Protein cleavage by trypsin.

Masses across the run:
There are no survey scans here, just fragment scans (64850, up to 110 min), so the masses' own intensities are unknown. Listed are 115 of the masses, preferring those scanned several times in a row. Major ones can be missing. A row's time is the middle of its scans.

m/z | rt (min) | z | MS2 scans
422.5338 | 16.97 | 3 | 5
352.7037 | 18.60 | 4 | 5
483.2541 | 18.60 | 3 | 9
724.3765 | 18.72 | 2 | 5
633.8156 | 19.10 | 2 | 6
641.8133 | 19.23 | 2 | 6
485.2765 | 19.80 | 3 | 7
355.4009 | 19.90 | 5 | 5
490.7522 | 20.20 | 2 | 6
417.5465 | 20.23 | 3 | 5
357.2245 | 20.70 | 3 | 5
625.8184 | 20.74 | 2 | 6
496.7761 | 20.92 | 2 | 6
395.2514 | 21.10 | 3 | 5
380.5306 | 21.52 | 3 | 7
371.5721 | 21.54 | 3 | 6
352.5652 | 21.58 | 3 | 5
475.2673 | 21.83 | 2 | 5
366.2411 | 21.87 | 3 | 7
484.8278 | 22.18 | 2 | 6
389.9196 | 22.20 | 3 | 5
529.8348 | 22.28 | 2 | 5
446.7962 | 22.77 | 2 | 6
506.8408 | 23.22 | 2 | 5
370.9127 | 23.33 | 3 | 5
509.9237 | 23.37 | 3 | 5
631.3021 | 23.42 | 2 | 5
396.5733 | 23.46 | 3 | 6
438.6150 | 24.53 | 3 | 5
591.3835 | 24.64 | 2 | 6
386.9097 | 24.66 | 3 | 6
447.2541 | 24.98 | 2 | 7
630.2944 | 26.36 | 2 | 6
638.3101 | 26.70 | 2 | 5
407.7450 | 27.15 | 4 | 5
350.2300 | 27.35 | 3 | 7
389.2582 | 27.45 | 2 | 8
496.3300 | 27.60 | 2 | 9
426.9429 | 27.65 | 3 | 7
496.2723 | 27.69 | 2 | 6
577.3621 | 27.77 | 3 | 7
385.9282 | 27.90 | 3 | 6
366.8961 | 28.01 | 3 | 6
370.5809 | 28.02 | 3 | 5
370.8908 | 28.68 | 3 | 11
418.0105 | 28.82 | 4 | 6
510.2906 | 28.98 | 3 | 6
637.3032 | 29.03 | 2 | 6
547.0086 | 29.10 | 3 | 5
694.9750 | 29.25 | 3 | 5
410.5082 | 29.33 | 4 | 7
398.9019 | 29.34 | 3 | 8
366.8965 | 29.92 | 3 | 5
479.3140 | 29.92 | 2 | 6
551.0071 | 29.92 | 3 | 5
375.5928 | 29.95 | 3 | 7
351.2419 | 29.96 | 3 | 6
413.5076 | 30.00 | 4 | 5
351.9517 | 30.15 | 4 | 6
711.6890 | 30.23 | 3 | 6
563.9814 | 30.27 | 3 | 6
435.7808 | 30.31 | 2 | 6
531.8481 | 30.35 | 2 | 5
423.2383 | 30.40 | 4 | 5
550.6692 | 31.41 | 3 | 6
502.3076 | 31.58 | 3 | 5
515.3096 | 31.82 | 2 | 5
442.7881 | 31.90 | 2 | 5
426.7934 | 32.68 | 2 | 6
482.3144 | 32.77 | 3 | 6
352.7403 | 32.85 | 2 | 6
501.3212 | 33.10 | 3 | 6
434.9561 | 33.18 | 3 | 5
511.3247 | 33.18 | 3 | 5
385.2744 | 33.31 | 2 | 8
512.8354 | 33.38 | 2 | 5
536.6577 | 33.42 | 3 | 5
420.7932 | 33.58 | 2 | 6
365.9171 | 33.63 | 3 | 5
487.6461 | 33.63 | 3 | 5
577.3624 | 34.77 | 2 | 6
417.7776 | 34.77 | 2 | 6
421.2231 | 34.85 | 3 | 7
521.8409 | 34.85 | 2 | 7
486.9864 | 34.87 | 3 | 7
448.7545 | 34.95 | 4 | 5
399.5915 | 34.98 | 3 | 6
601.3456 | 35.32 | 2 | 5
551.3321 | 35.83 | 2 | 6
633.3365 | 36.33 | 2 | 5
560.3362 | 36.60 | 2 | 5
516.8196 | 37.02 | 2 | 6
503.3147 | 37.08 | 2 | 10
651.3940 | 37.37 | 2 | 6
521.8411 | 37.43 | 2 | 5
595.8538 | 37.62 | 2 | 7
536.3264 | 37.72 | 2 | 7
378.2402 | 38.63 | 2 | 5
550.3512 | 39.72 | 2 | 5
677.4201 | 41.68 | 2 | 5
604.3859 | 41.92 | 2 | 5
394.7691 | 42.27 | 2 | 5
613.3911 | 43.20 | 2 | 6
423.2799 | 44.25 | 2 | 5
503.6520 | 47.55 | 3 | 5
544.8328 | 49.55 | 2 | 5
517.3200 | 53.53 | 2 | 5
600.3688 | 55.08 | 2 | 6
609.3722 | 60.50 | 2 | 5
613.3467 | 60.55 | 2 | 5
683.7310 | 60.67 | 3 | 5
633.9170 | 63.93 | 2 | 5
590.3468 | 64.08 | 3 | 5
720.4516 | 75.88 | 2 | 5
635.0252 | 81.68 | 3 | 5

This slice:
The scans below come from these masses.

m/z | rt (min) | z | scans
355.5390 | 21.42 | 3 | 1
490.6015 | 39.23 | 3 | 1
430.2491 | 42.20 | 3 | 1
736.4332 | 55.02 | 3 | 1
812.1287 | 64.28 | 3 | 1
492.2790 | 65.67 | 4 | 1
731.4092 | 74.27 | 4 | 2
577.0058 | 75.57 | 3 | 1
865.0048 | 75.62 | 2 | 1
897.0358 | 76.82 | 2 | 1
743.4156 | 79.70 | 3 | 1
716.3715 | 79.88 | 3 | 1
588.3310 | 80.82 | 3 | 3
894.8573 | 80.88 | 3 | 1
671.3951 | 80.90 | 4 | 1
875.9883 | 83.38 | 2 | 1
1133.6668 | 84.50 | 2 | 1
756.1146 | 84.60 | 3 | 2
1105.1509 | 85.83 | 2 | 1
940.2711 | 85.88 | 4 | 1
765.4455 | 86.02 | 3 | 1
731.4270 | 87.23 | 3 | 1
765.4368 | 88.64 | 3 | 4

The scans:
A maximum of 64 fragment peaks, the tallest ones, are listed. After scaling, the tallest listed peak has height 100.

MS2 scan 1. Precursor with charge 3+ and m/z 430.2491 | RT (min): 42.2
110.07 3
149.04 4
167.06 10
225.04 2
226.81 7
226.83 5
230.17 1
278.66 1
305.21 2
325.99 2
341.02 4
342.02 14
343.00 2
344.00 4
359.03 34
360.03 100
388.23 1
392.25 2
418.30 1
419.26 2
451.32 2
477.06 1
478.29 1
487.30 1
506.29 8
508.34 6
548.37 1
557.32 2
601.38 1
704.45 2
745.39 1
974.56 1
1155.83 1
Best candidate: no confident match

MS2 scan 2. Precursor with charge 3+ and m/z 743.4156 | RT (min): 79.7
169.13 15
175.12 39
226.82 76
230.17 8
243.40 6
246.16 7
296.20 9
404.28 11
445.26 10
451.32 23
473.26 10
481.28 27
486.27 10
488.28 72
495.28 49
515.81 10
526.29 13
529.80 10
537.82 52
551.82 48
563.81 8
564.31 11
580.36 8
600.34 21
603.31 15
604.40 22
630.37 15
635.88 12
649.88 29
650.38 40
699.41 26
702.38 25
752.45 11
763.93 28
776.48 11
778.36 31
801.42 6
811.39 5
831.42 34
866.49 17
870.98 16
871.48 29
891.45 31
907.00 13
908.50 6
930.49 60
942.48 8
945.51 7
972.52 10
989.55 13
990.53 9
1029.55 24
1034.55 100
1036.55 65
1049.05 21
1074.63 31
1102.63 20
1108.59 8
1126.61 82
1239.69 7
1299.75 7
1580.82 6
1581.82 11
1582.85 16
Best candidate: (tmtpro)-RWPGSTLPVVEVDALER (99%)
Fragment ions:
m/z 175.12: y1
m/z 296.20: internal PVV
m/z 486.27: b6-H2O 2+
m/z 488.28: y4
m/z 495.28: b6 2+
m/z 551.82: b7 2+
m/z 563.81: y10 2+
m/z 600.34: b8 2+
m/z 603.31: y5
m/z 630.37: b2-NH3
m/z 649.88: b9 2+
m/z 650.38: b9 2+ 13C
m/z 699.41: b10 2+
m/z 702.38: y6
m/z 763.93: b11 2+
m/z 831.42: y7
m/z 870.98: b13 2+
m/z 871.48: b13 2+ 13C
m/z 930.49: y8
m/z 972.52: b6-NH3
m/z 989.55: b6
m/z 1029.55: y9
m/z 1074.63: a7
m/z 1102.63: b7
m/z 1108.59: y10-H2O
m/z 1126.61: y10
m/z 1239.69: y11

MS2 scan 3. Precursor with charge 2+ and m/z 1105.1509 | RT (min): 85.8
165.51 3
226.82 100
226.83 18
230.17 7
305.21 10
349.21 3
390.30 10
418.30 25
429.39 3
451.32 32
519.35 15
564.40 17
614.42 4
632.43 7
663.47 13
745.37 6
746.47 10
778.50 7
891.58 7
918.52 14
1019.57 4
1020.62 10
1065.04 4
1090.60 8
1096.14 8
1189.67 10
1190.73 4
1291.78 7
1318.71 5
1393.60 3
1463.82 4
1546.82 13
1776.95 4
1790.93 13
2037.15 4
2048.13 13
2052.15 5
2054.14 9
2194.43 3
Best candidate: (tmtpro)-LTLNGDTAVELDVLK(tmtpro) (99%)
Fragment ions:
m/z 305.21: tag ion
m/z 390.30: a1
m/z 418.30: b1
m/z 451.32: y1
m/z 519.35: b2
m/z 564.40: y2
m/z 614.42: b3-H2O
m/z 632.43: b3
m/z 663.47: y3
m/z 746.47: b4
m/z 778.50: y4
m/z 891.58: y5
m/z 918.52: b6
m/z 1019.57: b7
m/z 1020.62: y6
m/z 1090.60: b8
m/z 1096.14: parent-H2O 2+
m/z 1189.67: b9
m/z 1190.73: y8
m/z 1291.78: y9
m/z 1318.71: b10
m/z 1463.82: y11
m/z 1546.82: b12

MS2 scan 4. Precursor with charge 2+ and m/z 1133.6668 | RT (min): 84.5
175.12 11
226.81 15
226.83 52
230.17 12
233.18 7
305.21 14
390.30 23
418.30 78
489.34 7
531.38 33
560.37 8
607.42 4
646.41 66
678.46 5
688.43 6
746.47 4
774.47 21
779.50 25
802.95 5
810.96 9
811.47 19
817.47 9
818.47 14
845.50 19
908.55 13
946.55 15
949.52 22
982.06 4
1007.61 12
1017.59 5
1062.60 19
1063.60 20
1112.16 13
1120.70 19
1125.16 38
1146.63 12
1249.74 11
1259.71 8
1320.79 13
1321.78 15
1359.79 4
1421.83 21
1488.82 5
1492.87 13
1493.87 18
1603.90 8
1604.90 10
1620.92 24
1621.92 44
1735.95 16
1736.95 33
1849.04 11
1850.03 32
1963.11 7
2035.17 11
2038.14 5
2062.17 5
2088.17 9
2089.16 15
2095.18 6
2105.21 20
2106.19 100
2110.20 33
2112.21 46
Best candidate: (tmtpro)-LIDQATAEIVETAK(tmtpro)R (99%)
Fragment ions:
m/z 175.12: y1
m/z 305.21: tag ion
m/z 390.30: a1
m/z 418.30: b1
m/z 531.38: b2
m/z 607.42: y2
m/z 646.41: b3
m/z 678.46: y3
m/z 746.47: a4
m/z 774.47: b4
m/z 779.50: y4
m/z 810.96: y12 2+
m/z 845.50: b5
m/z 908.55: y5
m/z 946.55: b6
m/z 1007.61: y6
m/z 1017.59: b7
m/z 1120.70: y7
m/z 1125.16: parent-NH3 2+
m/z 1146.63: b8
m/z 1249.74: y8
m/z 1259.71: b9
m/z 1320.79: y9
m/z 1321.78: y9 13C
m/z 1421.83: y10
m/z 1492.87: y11
m/z 1493.87: y11 13C
m/z 1603.90: y12-NH3
m/z 1604.90: y12-NH3 13C
m/z 1620.92: y12
m/z 1621.92: y12 13C
m/z 1735.95: y13
m/z 1736.95: y13 13C
m/z 1849.04: y14

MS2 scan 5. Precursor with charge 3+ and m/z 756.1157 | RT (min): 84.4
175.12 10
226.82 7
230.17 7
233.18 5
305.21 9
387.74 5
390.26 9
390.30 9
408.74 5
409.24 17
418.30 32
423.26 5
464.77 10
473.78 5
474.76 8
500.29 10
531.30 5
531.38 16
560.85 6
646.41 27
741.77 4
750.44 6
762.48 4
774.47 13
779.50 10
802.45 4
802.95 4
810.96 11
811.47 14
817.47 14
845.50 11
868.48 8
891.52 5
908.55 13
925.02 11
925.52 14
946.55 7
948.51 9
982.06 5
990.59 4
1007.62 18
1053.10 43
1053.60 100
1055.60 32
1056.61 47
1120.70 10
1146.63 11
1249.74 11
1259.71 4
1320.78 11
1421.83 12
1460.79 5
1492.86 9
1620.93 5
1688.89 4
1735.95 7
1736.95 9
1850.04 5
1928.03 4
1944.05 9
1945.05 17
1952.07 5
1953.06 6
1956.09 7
The same neutral mass as scan 4, in a different charge state and at about the same time. The peaks in common include that scan's y7, y8, y9, y10, y11, y12, y12 2+ and y13.
Best candidate: (tmtpro)-LIDQATAEIVETAK(tmtpro)R (99%)
Fragment ions:
m/z 175.12: y1
m/z 305.21: tag ion
m/z 390.26: y4 2+
m/z 390.30: a1
m/z 418.30: b1
m/z 531.38: b2
m/z 560.85: y7 2+
m/z 646.41: b3
m/z 762.48: y4-NH3
m/z 774.47: b4
m/z 779.50: y4
m/z 802.45: y12-NH3 2+
m/z 802.95: y12-NH3 2+ 13C
m/z 810.96: y12 2+
m/z 811.47: y12 2+ 13C
m/z 845.50: b5
m/z 868.48: y13 2+
m/z 891.52: y5-NH3
m/z 908.55: y5
m/z 925.02: y14 2+
m/z 925.52: y14 2+ 13C
m/z 946.55: b6
m/z 990.59: y6-NH3
m/z 1007.62: y6
m/z 1120.70: y7
m/z 1146.63: b8
m/z 1249.74: y8
m/z 1259.71: b9
m/z 1320.78: y9
m/z 1421.83: y10
m/z 1492.86: y11
m/z 1620.93: y12
m/z 1735.95: y13
m/z 1736.95: y13 13C

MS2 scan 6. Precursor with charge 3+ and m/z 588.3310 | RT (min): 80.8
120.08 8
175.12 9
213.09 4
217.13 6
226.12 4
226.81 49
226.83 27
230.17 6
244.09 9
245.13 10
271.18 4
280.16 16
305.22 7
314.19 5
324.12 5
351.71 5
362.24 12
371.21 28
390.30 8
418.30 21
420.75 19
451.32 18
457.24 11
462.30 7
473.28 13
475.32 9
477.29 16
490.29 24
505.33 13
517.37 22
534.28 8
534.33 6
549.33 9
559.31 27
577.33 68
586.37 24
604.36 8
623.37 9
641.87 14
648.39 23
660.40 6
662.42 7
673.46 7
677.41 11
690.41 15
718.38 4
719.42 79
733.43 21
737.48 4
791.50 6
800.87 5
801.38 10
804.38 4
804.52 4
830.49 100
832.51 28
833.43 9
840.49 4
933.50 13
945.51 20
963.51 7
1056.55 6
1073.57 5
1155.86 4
Best candidate: (tmtpro)-GQSLQDPFLNALR (99%)
Fragment ions:
m/z 120.08: imm. F
m/z 175.12: y1
m/z 271.18: y2-NH3
m/z 305.22: tag ion
m/z 362.24: b1
m/z 457.24: internal QSLQ
m/z 462.30: a2
m/z 473.28: y4
m/z 490.29: b2
m/z 549.33: a3
m/z 559.31: b3-H2O
m/z 577.33: b3
m/z 586.37: y5
m/z 662.42: a4
m/z 690.41: b4
m/z 733.43: y6
m/z 830.49: y7
m/z 933.50: b6
m/z 945.51: y8
m/z 1056.55: y9-NH3
m/z 1073.57: y9

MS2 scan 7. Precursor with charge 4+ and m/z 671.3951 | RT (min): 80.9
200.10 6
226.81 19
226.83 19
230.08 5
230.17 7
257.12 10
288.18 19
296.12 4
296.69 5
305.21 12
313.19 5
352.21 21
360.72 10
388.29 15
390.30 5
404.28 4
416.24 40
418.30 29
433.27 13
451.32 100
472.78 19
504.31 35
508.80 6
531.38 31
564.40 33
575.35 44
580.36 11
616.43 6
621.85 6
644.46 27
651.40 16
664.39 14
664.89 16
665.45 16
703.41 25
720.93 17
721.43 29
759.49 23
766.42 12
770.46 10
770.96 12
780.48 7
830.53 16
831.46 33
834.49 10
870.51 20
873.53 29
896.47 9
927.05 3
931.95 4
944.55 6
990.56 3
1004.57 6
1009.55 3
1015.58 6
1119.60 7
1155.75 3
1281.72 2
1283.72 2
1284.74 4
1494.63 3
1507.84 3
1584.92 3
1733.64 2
Best candidate: (tmtpro)-QAAQQLAQVLK(tmtpro)EDAEK(tmtpro) (99%)
Fragment ions:
m/z 305.21: tag ion
m/z 313.19: internal QLA
m/z 433.27: b1
m/z 451.32: y1
m/z 504.31: b2
m/z 575.35: b3
m/z 580.36: y2
m/z 651.40: y3
m/z 664.39: y6 2+
m/z 664.89: y6 2+ 13C
m/z 703.41: b4
m/z 720.93: y7 2+
m/z 721.43: y7 2+ 13C
m/z 766.42: y4
m/z 770.46: y8 2+
m/z 770.96: y8 2+ 13C
m/z 831.46: b5
m/z 834.49: y9 2+
m/z 944.55: b6
m/z 1015.58: b7
Apparently also in the isolation window: (tmtpro)-ILLDNMDNDTLK(tmtpro) (3+, m/z 671.71): b2 531.38, y2 564.40, b3 644.46, y3 665.45, b4 759.49, y4 780.48, b5 873.53, b6 1004.57, y6 1009.55, b7 1119.60

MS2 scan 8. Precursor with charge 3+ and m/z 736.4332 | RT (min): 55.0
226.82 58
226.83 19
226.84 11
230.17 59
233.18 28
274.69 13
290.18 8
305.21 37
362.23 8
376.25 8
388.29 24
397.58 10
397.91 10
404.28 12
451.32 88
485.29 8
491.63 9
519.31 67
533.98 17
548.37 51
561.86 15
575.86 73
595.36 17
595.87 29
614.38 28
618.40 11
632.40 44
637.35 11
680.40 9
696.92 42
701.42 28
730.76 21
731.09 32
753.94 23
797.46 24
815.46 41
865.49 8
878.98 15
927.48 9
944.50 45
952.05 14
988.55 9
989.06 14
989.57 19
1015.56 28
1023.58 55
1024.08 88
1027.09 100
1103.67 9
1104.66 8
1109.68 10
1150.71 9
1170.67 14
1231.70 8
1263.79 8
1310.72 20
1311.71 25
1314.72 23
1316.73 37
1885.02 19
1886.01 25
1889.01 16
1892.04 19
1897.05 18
Best candidate: (tmtpro)-GNK(tmtpro)ELIENSYK(tmtpro) (99%)
Fragment ions:
m/z 305.21: tag ion
m/z 362.23: b1
m/z 451.32: y1
m/z 519.31: b4 2+
m/z 575.86: b5 2+
m/z 614.38: y2
m/z 632.40: b6 2+
m/z 696.92: b7 2+
m/z 701.42: y3
m/z 730.76: parent-NH3 3+
m/z 731.09: parent-NH3 3+ 13C
m/z 753.94: b8 2+
m/z 797.46: b9 2+
m/z 815.46: y4
m/z 878.98: b10 2+
m/z 944.50: y5
m/z 1150.71: b5
m/z 1170.67: y7
m/z 1263.79: b6

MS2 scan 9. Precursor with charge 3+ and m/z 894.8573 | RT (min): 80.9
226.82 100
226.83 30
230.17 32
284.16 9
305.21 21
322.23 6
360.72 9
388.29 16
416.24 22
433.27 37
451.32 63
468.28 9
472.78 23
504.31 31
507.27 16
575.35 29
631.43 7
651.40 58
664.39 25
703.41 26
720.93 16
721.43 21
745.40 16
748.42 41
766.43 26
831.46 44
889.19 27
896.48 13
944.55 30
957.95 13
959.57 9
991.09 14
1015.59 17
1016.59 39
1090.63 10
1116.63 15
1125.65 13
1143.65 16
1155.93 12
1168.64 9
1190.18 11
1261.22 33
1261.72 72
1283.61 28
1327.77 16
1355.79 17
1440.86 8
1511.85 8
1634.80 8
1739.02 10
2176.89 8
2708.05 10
Same neutral mass as scan 7, at another charge and at about the same time. The peaks in common include scan 7's b5, b6, b7, y1, y3, y4, y6 2+ and y7 2+.
Best candidate: (tmtpro)-QAAQQLAQVLK(tmtpro)EDAEK(tmtpro) (99%)
Fragment ions:
m/z 305.21: tag ion
m/z 433.27: b1
m/z 451.32: y1
m/z 504.31: b2
m/z 575.35: b3
m/z 651.40: y3
m/z 664.39: y6 2+
m/z 703.41: b4
m/z 720.93: y7 2+
m/z 721.43: y7 2+ 13C
m/z 748.42: y4-H2O
m/z 766.43: y4
m/z 831.46: b5
m/z 889.19: parent-NH3 3+
m/z 944.55: b6
m/z 1015.59: b7
m/z 1016.59: b13 2+
m/z 1116.63: b15 2+
m/z 1125.65: y15 2+
m/z 1143.65: b8
m/z 1327.77: y6
m/z 1355.79: b10
m/z 1440.86: y7
m/z 1739.02: y10

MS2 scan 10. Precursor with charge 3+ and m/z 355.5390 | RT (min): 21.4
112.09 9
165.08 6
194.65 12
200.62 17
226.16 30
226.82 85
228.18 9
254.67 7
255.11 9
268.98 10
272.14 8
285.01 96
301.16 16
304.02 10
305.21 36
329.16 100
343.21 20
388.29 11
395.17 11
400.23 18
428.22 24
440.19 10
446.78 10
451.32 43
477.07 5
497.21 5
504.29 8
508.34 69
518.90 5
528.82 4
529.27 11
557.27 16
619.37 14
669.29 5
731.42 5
Best candidate: GDRVEGK(tmtpro) (99%)
Fragment ions:
m/z 112.09: imm. R-NH3
m/z 165.08: b3 2+
m/z 226.16: y1 2+
m/z 254.67: y2 2+
m/z 272.14: internal DR
m/z 301.16: a3
m/z 305.21: tag ion
m/z 329.16: b3
m/z 400.23: a4
m/z 428.22: b4
m/z 446.78: y5 2+
m/z 451.32: y1
m/z 504.29: y6 2+
m/z 508.34: y2
m/z 529.27: a5
m/z 557.27: b5
m/z 619.37: y3-H2O

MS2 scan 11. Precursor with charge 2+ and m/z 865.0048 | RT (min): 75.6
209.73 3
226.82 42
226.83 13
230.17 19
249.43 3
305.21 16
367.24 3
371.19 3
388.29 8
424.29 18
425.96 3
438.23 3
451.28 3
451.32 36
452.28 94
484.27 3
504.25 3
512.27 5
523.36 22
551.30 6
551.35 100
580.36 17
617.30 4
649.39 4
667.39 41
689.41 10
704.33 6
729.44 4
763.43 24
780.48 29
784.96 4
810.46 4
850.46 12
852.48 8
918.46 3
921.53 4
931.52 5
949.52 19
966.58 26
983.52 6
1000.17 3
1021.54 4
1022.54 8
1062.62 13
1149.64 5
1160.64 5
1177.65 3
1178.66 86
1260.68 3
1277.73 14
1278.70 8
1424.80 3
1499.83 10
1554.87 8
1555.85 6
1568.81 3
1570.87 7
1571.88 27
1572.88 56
Best candidate: (tmtpro)-FVPDSVLSEK(tmtpro) (99%)
Fragment ions:
m/z 305.21: tag ion
m/z 424.29: a1
m/z 451.32: y1
m/z 452.28: b1
m/z 512.27: internal PDSVL
m/z 523.36: a2
m/z 551.35: b2
m/z 580.36: y2
m/z 649.39: y3-H2O
m/z 667.39: y3
m/z 763.43: b4
m/z 780.48: y4
m/z 850.46: b5
m/z 921.53: a6
m/z 931.52: b6-H2O
m/z 949.52: b6
m/z 966.58: y6
m/z 1062.62: b7
m/z 1149.64: b8
m/z 1160.64: y8-H2O
m/z 1178.66: y8
m/z 1260.68: b9-H2O
m/z 1277.73: y9
m/z 1278.70: b9

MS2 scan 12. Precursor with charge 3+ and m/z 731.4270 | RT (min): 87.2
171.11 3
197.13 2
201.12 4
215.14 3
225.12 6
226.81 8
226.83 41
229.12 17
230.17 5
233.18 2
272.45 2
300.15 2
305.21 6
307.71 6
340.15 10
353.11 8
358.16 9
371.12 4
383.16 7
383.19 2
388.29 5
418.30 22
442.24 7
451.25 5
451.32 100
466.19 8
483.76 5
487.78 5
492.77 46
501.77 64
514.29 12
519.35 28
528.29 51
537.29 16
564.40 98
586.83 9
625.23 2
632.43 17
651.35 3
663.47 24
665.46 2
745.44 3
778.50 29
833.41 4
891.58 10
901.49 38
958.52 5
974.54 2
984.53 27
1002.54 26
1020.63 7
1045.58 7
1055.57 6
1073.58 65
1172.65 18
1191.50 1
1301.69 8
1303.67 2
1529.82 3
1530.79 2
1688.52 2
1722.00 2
Relative to scan 3, the neutral mass is about 17.03 Da lighter. Shared peaks include scan 3's b2, b3, y1, y2, y3, y4, y5 and y6. Moved by the same mass: scan 3's b6 to 901.49, b7 to 1002.54, b8 to 1073.58, b9 to 1172.65, b10 to 1301.69.
Best candidate: (tmtpro)-LTLN(-nh3)GDTAVELDVLK(tmtpro) (70%)
Fragment ions:
m/z 171.11: internal AV
m/z 197.13: internal TL-H2O
m/z 201.12: internal VE-CO
m/z 215.14: internal TL
m/z 229.12: internal VE
m/z 300.15: internal AVE
m/z 305.21: tag ion
m/z 340.15: internal ELD-H2O
m/z 358.16: internal ELD
m/z 371.12: internal N(-nh3)GDT
m/z 383.16: internal LN(-nh3)GD
m/z 418.30: b1
m/z 451.32: y1
m/z 519.35: b2
m/z 564.40: y2
m/z 632.43: b3
m/z 663.47: y3
m/z 778.50: y4
m/z 891.58: y5
m/z 901.49: b6
m/z 974.54: a7
m/z 984.53: b7-H2O
m/z 1002.54: b7
m/z 1020.63: y6
m/z 1045.58: a8
m/z 1055.57: b8-H2O
m/z 1073.58: b8
m/z 1172.65: b9
m/z 1301.69: b10

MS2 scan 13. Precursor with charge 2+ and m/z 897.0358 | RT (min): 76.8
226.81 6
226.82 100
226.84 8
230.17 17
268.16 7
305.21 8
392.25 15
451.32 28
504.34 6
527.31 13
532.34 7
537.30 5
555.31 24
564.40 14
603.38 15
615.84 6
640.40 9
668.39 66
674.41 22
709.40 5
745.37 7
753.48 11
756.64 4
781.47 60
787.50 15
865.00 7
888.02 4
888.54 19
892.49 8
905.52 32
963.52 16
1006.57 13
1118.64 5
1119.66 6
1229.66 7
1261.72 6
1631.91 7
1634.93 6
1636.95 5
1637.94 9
Best candidate: (tmtpro)-GGLAALTPEDLK(tmtpro) (99%)
Fragment ions:
m/z 305.21: tag ion
m/z 451.32: y1
m/z 504.34: a3
m/z 532.34: b3
m/z 564.40: y2
m/z 603.38: b4
m/z 674.41: b5
m/z 787.50: b6
m/z 888.02: parent-H2O 2+
m/z 888.54: b7
m/z 905.52: y5
m/z 1006.57: y6
m/z 1119.66: y7
m/z 1229.66: b10
m/z 1261.72: y9

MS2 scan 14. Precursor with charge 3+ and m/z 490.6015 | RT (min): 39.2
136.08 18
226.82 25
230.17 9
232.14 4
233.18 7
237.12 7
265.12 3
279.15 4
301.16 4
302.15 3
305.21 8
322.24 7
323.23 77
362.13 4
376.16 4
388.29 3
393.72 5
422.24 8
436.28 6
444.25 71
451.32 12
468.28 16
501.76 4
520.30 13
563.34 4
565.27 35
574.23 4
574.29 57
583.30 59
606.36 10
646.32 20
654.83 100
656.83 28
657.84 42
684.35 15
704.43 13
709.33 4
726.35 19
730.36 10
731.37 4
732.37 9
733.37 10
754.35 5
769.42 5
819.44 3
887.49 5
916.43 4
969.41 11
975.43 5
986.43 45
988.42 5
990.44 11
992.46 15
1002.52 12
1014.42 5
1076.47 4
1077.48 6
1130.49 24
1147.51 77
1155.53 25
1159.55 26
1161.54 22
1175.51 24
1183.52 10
Best candidate: not identified

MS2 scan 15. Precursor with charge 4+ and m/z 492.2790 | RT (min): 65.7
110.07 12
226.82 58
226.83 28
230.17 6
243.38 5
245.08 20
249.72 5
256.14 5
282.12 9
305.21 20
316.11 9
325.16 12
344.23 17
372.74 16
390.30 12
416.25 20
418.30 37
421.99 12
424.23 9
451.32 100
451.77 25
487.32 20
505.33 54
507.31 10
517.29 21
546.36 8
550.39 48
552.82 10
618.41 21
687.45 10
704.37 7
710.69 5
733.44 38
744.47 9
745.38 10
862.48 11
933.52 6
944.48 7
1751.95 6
Best candidate: (tmtpro)-ISLDEAMASGHVK(tmtpro) (99%)
Fragment ions:
m/z 110.07: imm. H
m/z 245.08: internal DE
m/z 282.12: internal SGH
m/z 305.21: tag ion
m/z 316.11: internal DEA
m/z 344.23: y3 2+
m/z 372.74: y4 2+
m/z 390.30: a1
m/z 416.25: y5 2+
m/z 418.30: b1
m/z 451.32: y1
m/z 451.77: y6 2+
m/z 487.32: b2-H2O
m/z 505.33: b2
m/z 517.29: y7 2+
m/z 550.39: y2
m/z 552.82: y8 2+
m/z 618.41: b3
m/z 687.45: y3
m/z 733.44: b4
m/z 744.47: y4
m/z 862.48: b5
m/z 933.52: b6

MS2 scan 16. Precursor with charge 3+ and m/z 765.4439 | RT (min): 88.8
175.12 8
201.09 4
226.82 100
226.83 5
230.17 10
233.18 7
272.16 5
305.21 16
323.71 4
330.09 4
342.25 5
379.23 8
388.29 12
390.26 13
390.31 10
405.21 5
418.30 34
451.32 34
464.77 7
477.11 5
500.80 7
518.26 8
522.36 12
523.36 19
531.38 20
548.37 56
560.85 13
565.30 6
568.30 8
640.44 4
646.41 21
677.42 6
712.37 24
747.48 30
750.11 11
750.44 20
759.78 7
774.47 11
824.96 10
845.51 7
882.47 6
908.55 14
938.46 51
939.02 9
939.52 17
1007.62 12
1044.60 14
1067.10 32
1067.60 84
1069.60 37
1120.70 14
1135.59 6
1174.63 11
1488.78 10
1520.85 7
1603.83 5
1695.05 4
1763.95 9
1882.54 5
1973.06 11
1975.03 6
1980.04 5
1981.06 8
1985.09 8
Compared with scan 5, the neutral mass is about 27.98 Da heavier. The peaks in common include scan 5's b4, b5, y1, y4 2+, y5, y6, y7 and y7 2+. Moved by the same mass, divided by the ion's charge: that scan's b8 to 1174.63, y11 to 1520.85, y12 2+ to 824.96, y13 to 1763.95, y13 2+ to 882.47.
Best candidate: (tmtpro)-LIDQAT(fo)AEIVETAK(tmtpro)R (85%)
Fragment ions:
m/z 175.12: y1
m/z 305.21: tag ion
m/z 390.26: y4 2+
m/z 390.31: a1
m/z 418.30: b1
m/z 531.38: b2
m/z 560.85: y7 2+
m/z 646.41: b3
m/z 759.78: parent-NH3 3+
m/z 774.47: b4
m/z 824.96: y12 2+
m/z 845.51: b5
m/z 882.47: y13 2+
m/z 908.55: y5
m/z 939.02: y14 2+
m/z 939.52: y14 2+ 13C
m/z 1007.62: y6
m/z 1120.70: y7
m/z 1174.63: b8
m/z 1520.85: y11
m/z 1763.95: y13

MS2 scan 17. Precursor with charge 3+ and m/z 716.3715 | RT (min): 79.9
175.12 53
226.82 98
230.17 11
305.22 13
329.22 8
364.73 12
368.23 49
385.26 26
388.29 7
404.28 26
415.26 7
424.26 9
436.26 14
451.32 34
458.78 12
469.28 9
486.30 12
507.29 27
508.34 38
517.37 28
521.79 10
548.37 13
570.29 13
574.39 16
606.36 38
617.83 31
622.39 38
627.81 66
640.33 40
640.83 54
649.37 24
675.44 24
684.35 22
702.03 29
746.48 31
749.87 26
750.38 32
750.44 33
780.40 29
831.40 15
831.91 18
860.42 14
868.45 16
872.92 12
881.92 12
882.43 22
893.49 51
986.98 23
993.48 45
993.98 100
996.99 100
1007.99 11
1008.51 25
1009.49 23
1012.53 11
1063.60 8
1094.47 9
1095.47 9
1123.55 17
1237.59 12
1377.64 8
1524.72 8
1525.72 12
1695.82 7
Best candidate: (tmtpro)-MAVFDRDDIMYTPLR (99%)
Fragment ions:
m/z 175.12: y1
m/z 305.22: tag ion
m/z 368.23: y3-NH3
m/z 385.26: y3
m/z 436.26: b1
m/z 469.28: y4-NH3
m/z 486.30: y4
m/z 507.29: b2
m/z 570.29: b7 2+
m/z 606.36: b3
m/z 627.81: b8 2+
m/z 640.33: y10 2+
m/z 640.83: y10 2+ 13C
m/z 649.37: y5
m/z 684.35: b9 2+
m/z 749.87: b10 2+
m/z 750.38: b10 2+ 13C
m/z 780.40: y6
m/z 831.40: b11 2+
m/z 831.91: b11 2+ 13C
m/z 868.45: b5
m/z 872.92: b12-H2O 2+
m/z 881.92: b12 2+
m/z 882.43: b12 2+ 13C
m/z 893.49: y7
m/z 1008.51: y8
m/z 1123.55: y9
m/z 1237.59: b8-NH3
m/z 1377.64: y11-NH3
m/z 1524.72: y12-NH3
m/z 1525.72: y12-NH3 13C

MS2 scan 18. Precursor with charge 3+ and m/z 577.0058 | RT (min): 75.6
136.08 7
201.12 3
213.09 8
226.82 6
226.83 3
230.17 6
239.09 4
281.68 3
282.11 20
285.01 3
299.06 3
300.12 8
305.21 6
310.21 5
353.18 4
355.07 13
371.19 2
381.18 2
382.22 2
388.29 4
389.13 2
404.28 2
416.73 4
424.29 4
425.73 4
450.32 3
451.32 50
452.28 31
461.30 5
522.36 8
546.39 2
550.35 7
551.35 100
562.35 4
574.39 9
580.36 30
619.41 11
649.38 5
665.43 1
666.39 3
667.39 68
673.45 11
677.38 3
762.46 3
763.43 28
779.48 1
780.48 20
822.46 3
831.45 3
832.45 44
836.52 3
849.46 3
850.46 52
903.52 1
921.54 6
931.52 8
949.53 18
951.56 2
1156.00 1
Same neutral mass as scan 11, in a different charge state and at about the same time. Shared peaks include scan 11's b2, b4, b5, b6, y1, y2, y3 and y4.
Best candidate: (tmtpro)-FVPDSVLSEK(tmtpro) (99%)
Fragment ions:
m/z 201.12: internal LS
m/z 213.09: internal PD
m/z 281.68: y2-H2O 2+
m/z 282.11: internal PDS-H2O
m/z 300.12: internal PDS
m/z 305.21: tag ion
m/z 424.29: a1
m/z 451.32: y1
m/z 452.28: b1
m/z 551.35: b2
m/z 562.35: y2-H2O
m/z 580.36: y2
m/z 649.38: y3-H2O
m/z 667.39: y3
m/z 762.46: y4-H2O
m/z 763.43: b4
m/z 780.48: y4
m/z 822.46: a5
m/z 832.45: b5-H2O
m/z 850.46: b5
m/z 921.54: a6
m/z 931.52: b6-H2O
m/z 949.53: b6

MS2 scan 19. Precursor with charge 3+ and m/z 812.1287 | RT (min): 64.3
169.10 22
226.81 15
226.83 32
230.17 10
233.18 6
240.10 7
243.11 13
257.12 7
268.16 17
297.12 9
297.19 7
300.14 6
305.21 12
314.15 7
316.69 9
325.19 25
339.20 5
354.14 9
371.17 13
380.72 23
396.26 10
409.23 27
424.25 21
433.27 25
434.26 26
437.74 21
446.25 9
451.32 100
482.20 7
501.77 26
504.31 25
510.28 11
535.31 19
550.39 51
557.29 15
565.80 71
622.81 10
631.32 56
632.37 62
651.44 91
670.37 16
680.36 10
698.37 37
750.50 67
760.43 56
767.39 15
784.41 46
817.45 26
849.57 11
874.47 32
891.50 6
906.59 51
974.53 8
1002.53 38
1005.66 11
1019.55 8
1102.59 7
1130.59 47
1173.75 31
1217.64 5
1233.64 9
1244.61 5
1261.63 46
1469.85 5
Best candidate: (tmtpro)-QAQQGGQQMPAVGVVTVK(tmtpro) (99%)
Fragment ions:
m/z 169.10: internal PA
m/z 243.11: internal QGG
m/z 257.12: internal QQ
m/z 268.16: internal PAV
m/z 300.14: internal MPA
m/z 305.21: tag ion
m/z 314.15: internal QQG
m/z 325.19: internal PAVG
m/z 371.17: internal QQGG
m/z 424.25: internal PAVGV
m/z 433.27: b1
m/z 451.32: y1
m/z 504.31: b2
m/z 550.39: y2
m/z 632.37: b3
m/z 651.44: y3
m/z 750.50: y4
m/z 760.43: b4
m/z 817.45: b5
m/z 849.57: y5
m/z 874.47: b6
m/z 906.59: y6
m/z 974.53: a7
m/z 1002.53: b7
m/z 1005.66: y7
m/z 1102.59: a8
m/z 1130.59: b8
m/z 1173.75: y9
m/z 1233.64: a9
m/z 1244.61: b9-NH3
m/z 1261.63: b9

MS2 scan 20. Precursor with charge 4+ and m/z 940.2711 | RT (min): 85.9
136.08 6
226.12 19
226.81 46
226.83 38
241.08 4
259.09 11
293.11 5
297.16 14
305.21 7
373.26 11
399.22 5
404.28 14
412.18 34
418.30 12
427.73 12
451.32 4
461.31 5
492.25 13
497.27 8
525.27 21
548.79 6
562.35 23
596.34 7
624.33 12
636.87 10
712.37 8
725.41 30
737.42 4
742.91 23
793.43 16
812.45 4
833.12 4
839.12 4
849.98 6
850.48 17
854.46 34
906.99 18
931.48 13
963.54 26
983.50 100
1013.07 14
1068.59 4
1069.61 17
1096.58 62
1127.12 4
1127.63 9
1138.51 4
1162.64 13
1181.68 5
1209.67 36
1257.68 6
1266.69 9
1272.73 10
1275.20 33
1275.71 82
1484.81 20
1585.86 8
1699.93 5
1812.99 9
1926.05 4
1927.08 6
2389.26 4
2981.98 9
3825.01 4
Best candidate: (tmtpro)-VGTYEELIPQADLVINLTPDK(tmtpro)QHSDVVR (99%)
Fragment ions:
m/z 136.08: imm. Y
m/z 226.12: internal PQ
m/z 241.08: internal EE-H2O
m/z 259.09: internal EE
m/z 293.11: internal YE
m/z 297.16: internal PQA
m/z 305.21: tag ion
m/z 373.26: y3
m/z 399.22: internal ADLV
m/z 404.28: b1
m/z 412.18: internal PQAD
m/z 461.31: b2
m/z 525.27: internal PQADL
m/z 562.35: b3
m/z 624.33: internal PQADLV
m/z 636.87: y8 2+
m/z 712.37: y6
m/z 725.41: b4
m/z 742.91: y10 2+
m/z 793.43: y11 2+
m/z 849.98: y12 2+
m/z 850.48: y20 3+
m/z 854.46: b5
m/z 906.99: y13 2+
m/z 963.54: y14 2+
m/z 983.50: b6
m/z 1013.07: y15 2+
m/z 1068.59: a7
m/z 1069.61: y16 2+
m/z 1096.58: b7
m/z 1127.12: y17 2+
m/z 1162.64: y18 2+
m/z 1181.68: a8
m/z 1209.67: b8
m/z 1266.69: y20-NH3 2+
m/z 1272.73: y8
m/z 1275.20: y20 2+
m/z 1275.71: y20 2+ 13C
m/z 1484.81: y10
m/z 1585.86: y11
m/z 1812.99: y13
m/z 1926.05: y14

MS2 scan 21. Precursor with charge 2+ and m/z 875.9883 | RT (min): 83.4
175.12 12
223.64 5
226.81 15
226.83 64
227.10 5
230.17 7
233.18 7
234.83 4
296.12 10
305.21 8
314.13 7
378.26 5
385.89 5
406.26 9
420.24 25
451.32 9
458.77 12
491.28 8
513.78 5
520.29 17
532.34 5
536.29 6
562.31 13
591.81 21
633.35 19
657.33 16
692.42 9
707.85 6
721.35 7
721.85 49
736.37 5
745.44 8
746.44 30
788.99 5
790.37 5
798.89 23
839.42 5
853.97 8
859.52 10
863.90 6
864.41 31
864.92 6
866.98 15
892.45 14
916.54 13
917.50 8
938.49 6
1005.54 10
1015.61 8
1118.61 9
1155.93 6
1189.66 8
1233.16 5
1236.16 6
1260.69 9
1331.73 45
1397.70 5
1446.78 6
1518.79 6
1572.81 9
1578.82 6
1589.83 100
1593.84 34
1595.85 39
Best candidate: (tmtpro)-DAAALLGVSEMTIR (99%)
Fragment ions:
m/z 175.12: y1
m/z 305.21: tag ion
m/z 420.24: b1
m/z 491.28: b2
m/z 520.29: y4
m/z 562.31: b3
m/z 633.35: b4
m/z 736.37: y6
m/z 746.44: b5
m/z 859.52: b6
m/z 866.98: parent-H2O 2+
m/z 892.45: y8
m/z 916.54: b7
m/z 1005.54: y9
m/z 1015.61: b8
m/z 1118.61: y10
m/z 1189.66: y11
m/z 1260.69: y12
m/z 1331.73: y13

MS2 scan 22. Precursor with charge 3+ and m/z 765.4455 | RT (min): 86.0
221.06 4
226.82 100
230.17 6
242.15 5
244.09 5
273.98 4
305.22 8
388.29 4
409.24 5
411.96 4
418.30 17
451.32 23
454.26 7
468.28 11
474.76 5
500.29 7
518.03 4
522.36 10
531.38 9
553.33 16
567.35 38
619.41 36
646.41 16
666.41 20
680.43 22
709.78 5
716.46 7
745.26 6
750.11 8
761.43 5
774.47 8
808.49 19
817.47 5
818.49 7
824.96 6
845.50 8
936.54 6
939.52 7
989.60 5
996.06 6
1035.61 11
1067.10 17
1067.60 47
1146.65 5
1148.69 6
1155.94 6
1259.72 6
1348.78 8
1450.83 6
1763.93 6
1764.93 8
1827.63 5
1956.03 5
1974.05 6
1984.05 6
Same precursor as scan 16, but 3 min earlier. A modification may sit on another residue here, which would move the fragments between the two sites. The peaks in common include that scan's b1, b2, b3, b4, b5, y12 2+ and y13.
Best candidate: (tmtpro)-LIDQATAEIVET(fo)AK(tmtpro)R (85%)
Fragment ions:
m/z 305.22: tag ion
m/z 418.30: b1
m/z 531.38: b2
m/z 646.41: b3
m/z 774.47: b4
m/z 824.96: y12 2+
m/z 845.50: b5
m/z 936.54: y5
m/z 1035.61: y6
m/z 1146.65: b8
m/z 1148.69: y7
m/z 1259.72: b9
m/z 1348.78: y9
m/z 1763.93: y13
m/z 1764.93: y13 13C

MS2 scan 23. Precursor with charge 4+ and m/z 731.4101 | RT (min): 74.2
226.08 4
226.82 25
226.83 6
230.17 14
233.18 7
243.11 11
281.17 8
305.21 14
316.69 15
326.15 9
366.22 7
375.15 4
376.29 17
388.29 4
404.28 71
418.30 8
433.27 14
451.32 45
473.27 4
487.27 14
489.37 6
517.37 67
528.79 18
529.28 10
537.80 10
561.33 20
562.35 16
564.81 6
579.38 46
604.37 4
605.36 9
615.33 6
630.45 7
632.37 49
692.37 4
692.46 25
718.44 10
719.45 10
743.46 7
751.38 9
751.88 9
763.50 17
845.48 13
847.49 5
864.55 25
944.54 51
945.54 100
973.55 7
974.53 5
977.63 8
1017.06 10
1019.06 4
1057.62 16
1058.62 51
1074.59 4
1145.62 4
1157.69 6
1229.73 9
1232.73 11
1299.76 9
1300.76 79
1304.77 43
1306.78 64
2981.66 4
Best candidate: (tmtpro)-QQAVNQTATSDALANQLTALQK(tmtpro) (99%)
Fragment ions:
m/z 305.21: tag ion
m/z 375.15: internal ATSD
m/z 433.27: b1
m/z 451.32: y1
m/z 561.33: b2
m/z 562.35: y2-NH3
m/z 579.38: y2
m/z 604.37: a3
m/z 632.37: b3
m/z 692.46: y3
m/z 763.50: y4
m/z 845.48: b5
m/z 864.55: y5
m/z 977.63: y6
m/z 1074.59: b7
m/z 1145.62: b8

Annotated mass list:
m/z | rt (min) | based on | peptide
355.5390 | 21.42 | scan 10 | GDRVEGK(tmtpro)
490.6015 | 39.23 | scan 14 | unknown
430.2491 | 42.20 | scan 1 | unknown
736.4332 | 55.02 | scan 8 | (tmtpro)-GNK(tmtpro)ELIENSYK(tmtpro)
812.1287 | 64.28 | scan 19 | (tmtpro)-QAQQGGQQMPAVGVVTVK(tmtpro)
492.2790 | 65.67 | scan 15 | (tmtpro)-ISLDEAMASGHVK(tmtpro)
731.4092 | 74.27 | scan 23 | (tmtpro)-QQAVNQTATSDALANQLTALQK(tmtpro)
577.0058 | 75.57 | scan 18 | (tmtpro)-FVPDSVLSEK(tmtpro)
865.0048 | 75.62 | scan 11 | (tmtpro)-FVPDSVLSEK(tmtpro)
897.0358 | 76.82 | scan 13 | (tmtpro)-GGLAALTPEDLK(tmtpro)
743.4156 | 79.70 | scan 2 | (tmtpro)-RWPGSTLPVVEVDALER
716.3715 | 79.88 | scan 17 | (tmtpro)-MAVFDRDDIMYTPLR
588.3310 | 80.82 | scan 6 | (tmtpro)-GQSLQDPFLNALR
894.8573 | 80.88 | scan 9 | (tmtpro)-QAAQQLAQVLK(tmtpro)EDAEK(tmtpro)
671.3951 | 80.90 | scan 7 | (tmtpro)-QAAQQLAQVLK(tmtpro)EDAEK(tmtpro)
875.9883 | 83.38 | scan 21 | (tmtpro)-DAAALLGVSEMTIR
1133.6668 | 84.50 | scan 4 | (tmtpro)-LIDQATAEIVETAK(tmtpro)R
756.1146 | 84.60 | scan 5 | (tmtpro)-LIDQATAEIVETAK(tmtpro)R
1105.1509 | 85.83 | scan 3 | (tmtpro)-LTLNGDTAVELDVLK(tmtpro)
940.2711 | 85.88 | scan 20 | (tmtpro)-VGTYEELIPQADLVINLTPDK(tmtpro)QHSDVVR
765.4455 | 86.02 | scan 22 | (tmtpro)-LIDQATAEIVET(fo)AK(tmtpro)R
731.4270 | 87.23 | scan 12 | (tmtpro)-LTLN(-nh3)GDTAVELDVLK(tmtpro) (uncertain)
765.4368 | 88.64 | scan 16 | (tmtpro)-LIDQAT(fo)AEIVETAK(tmtpro)R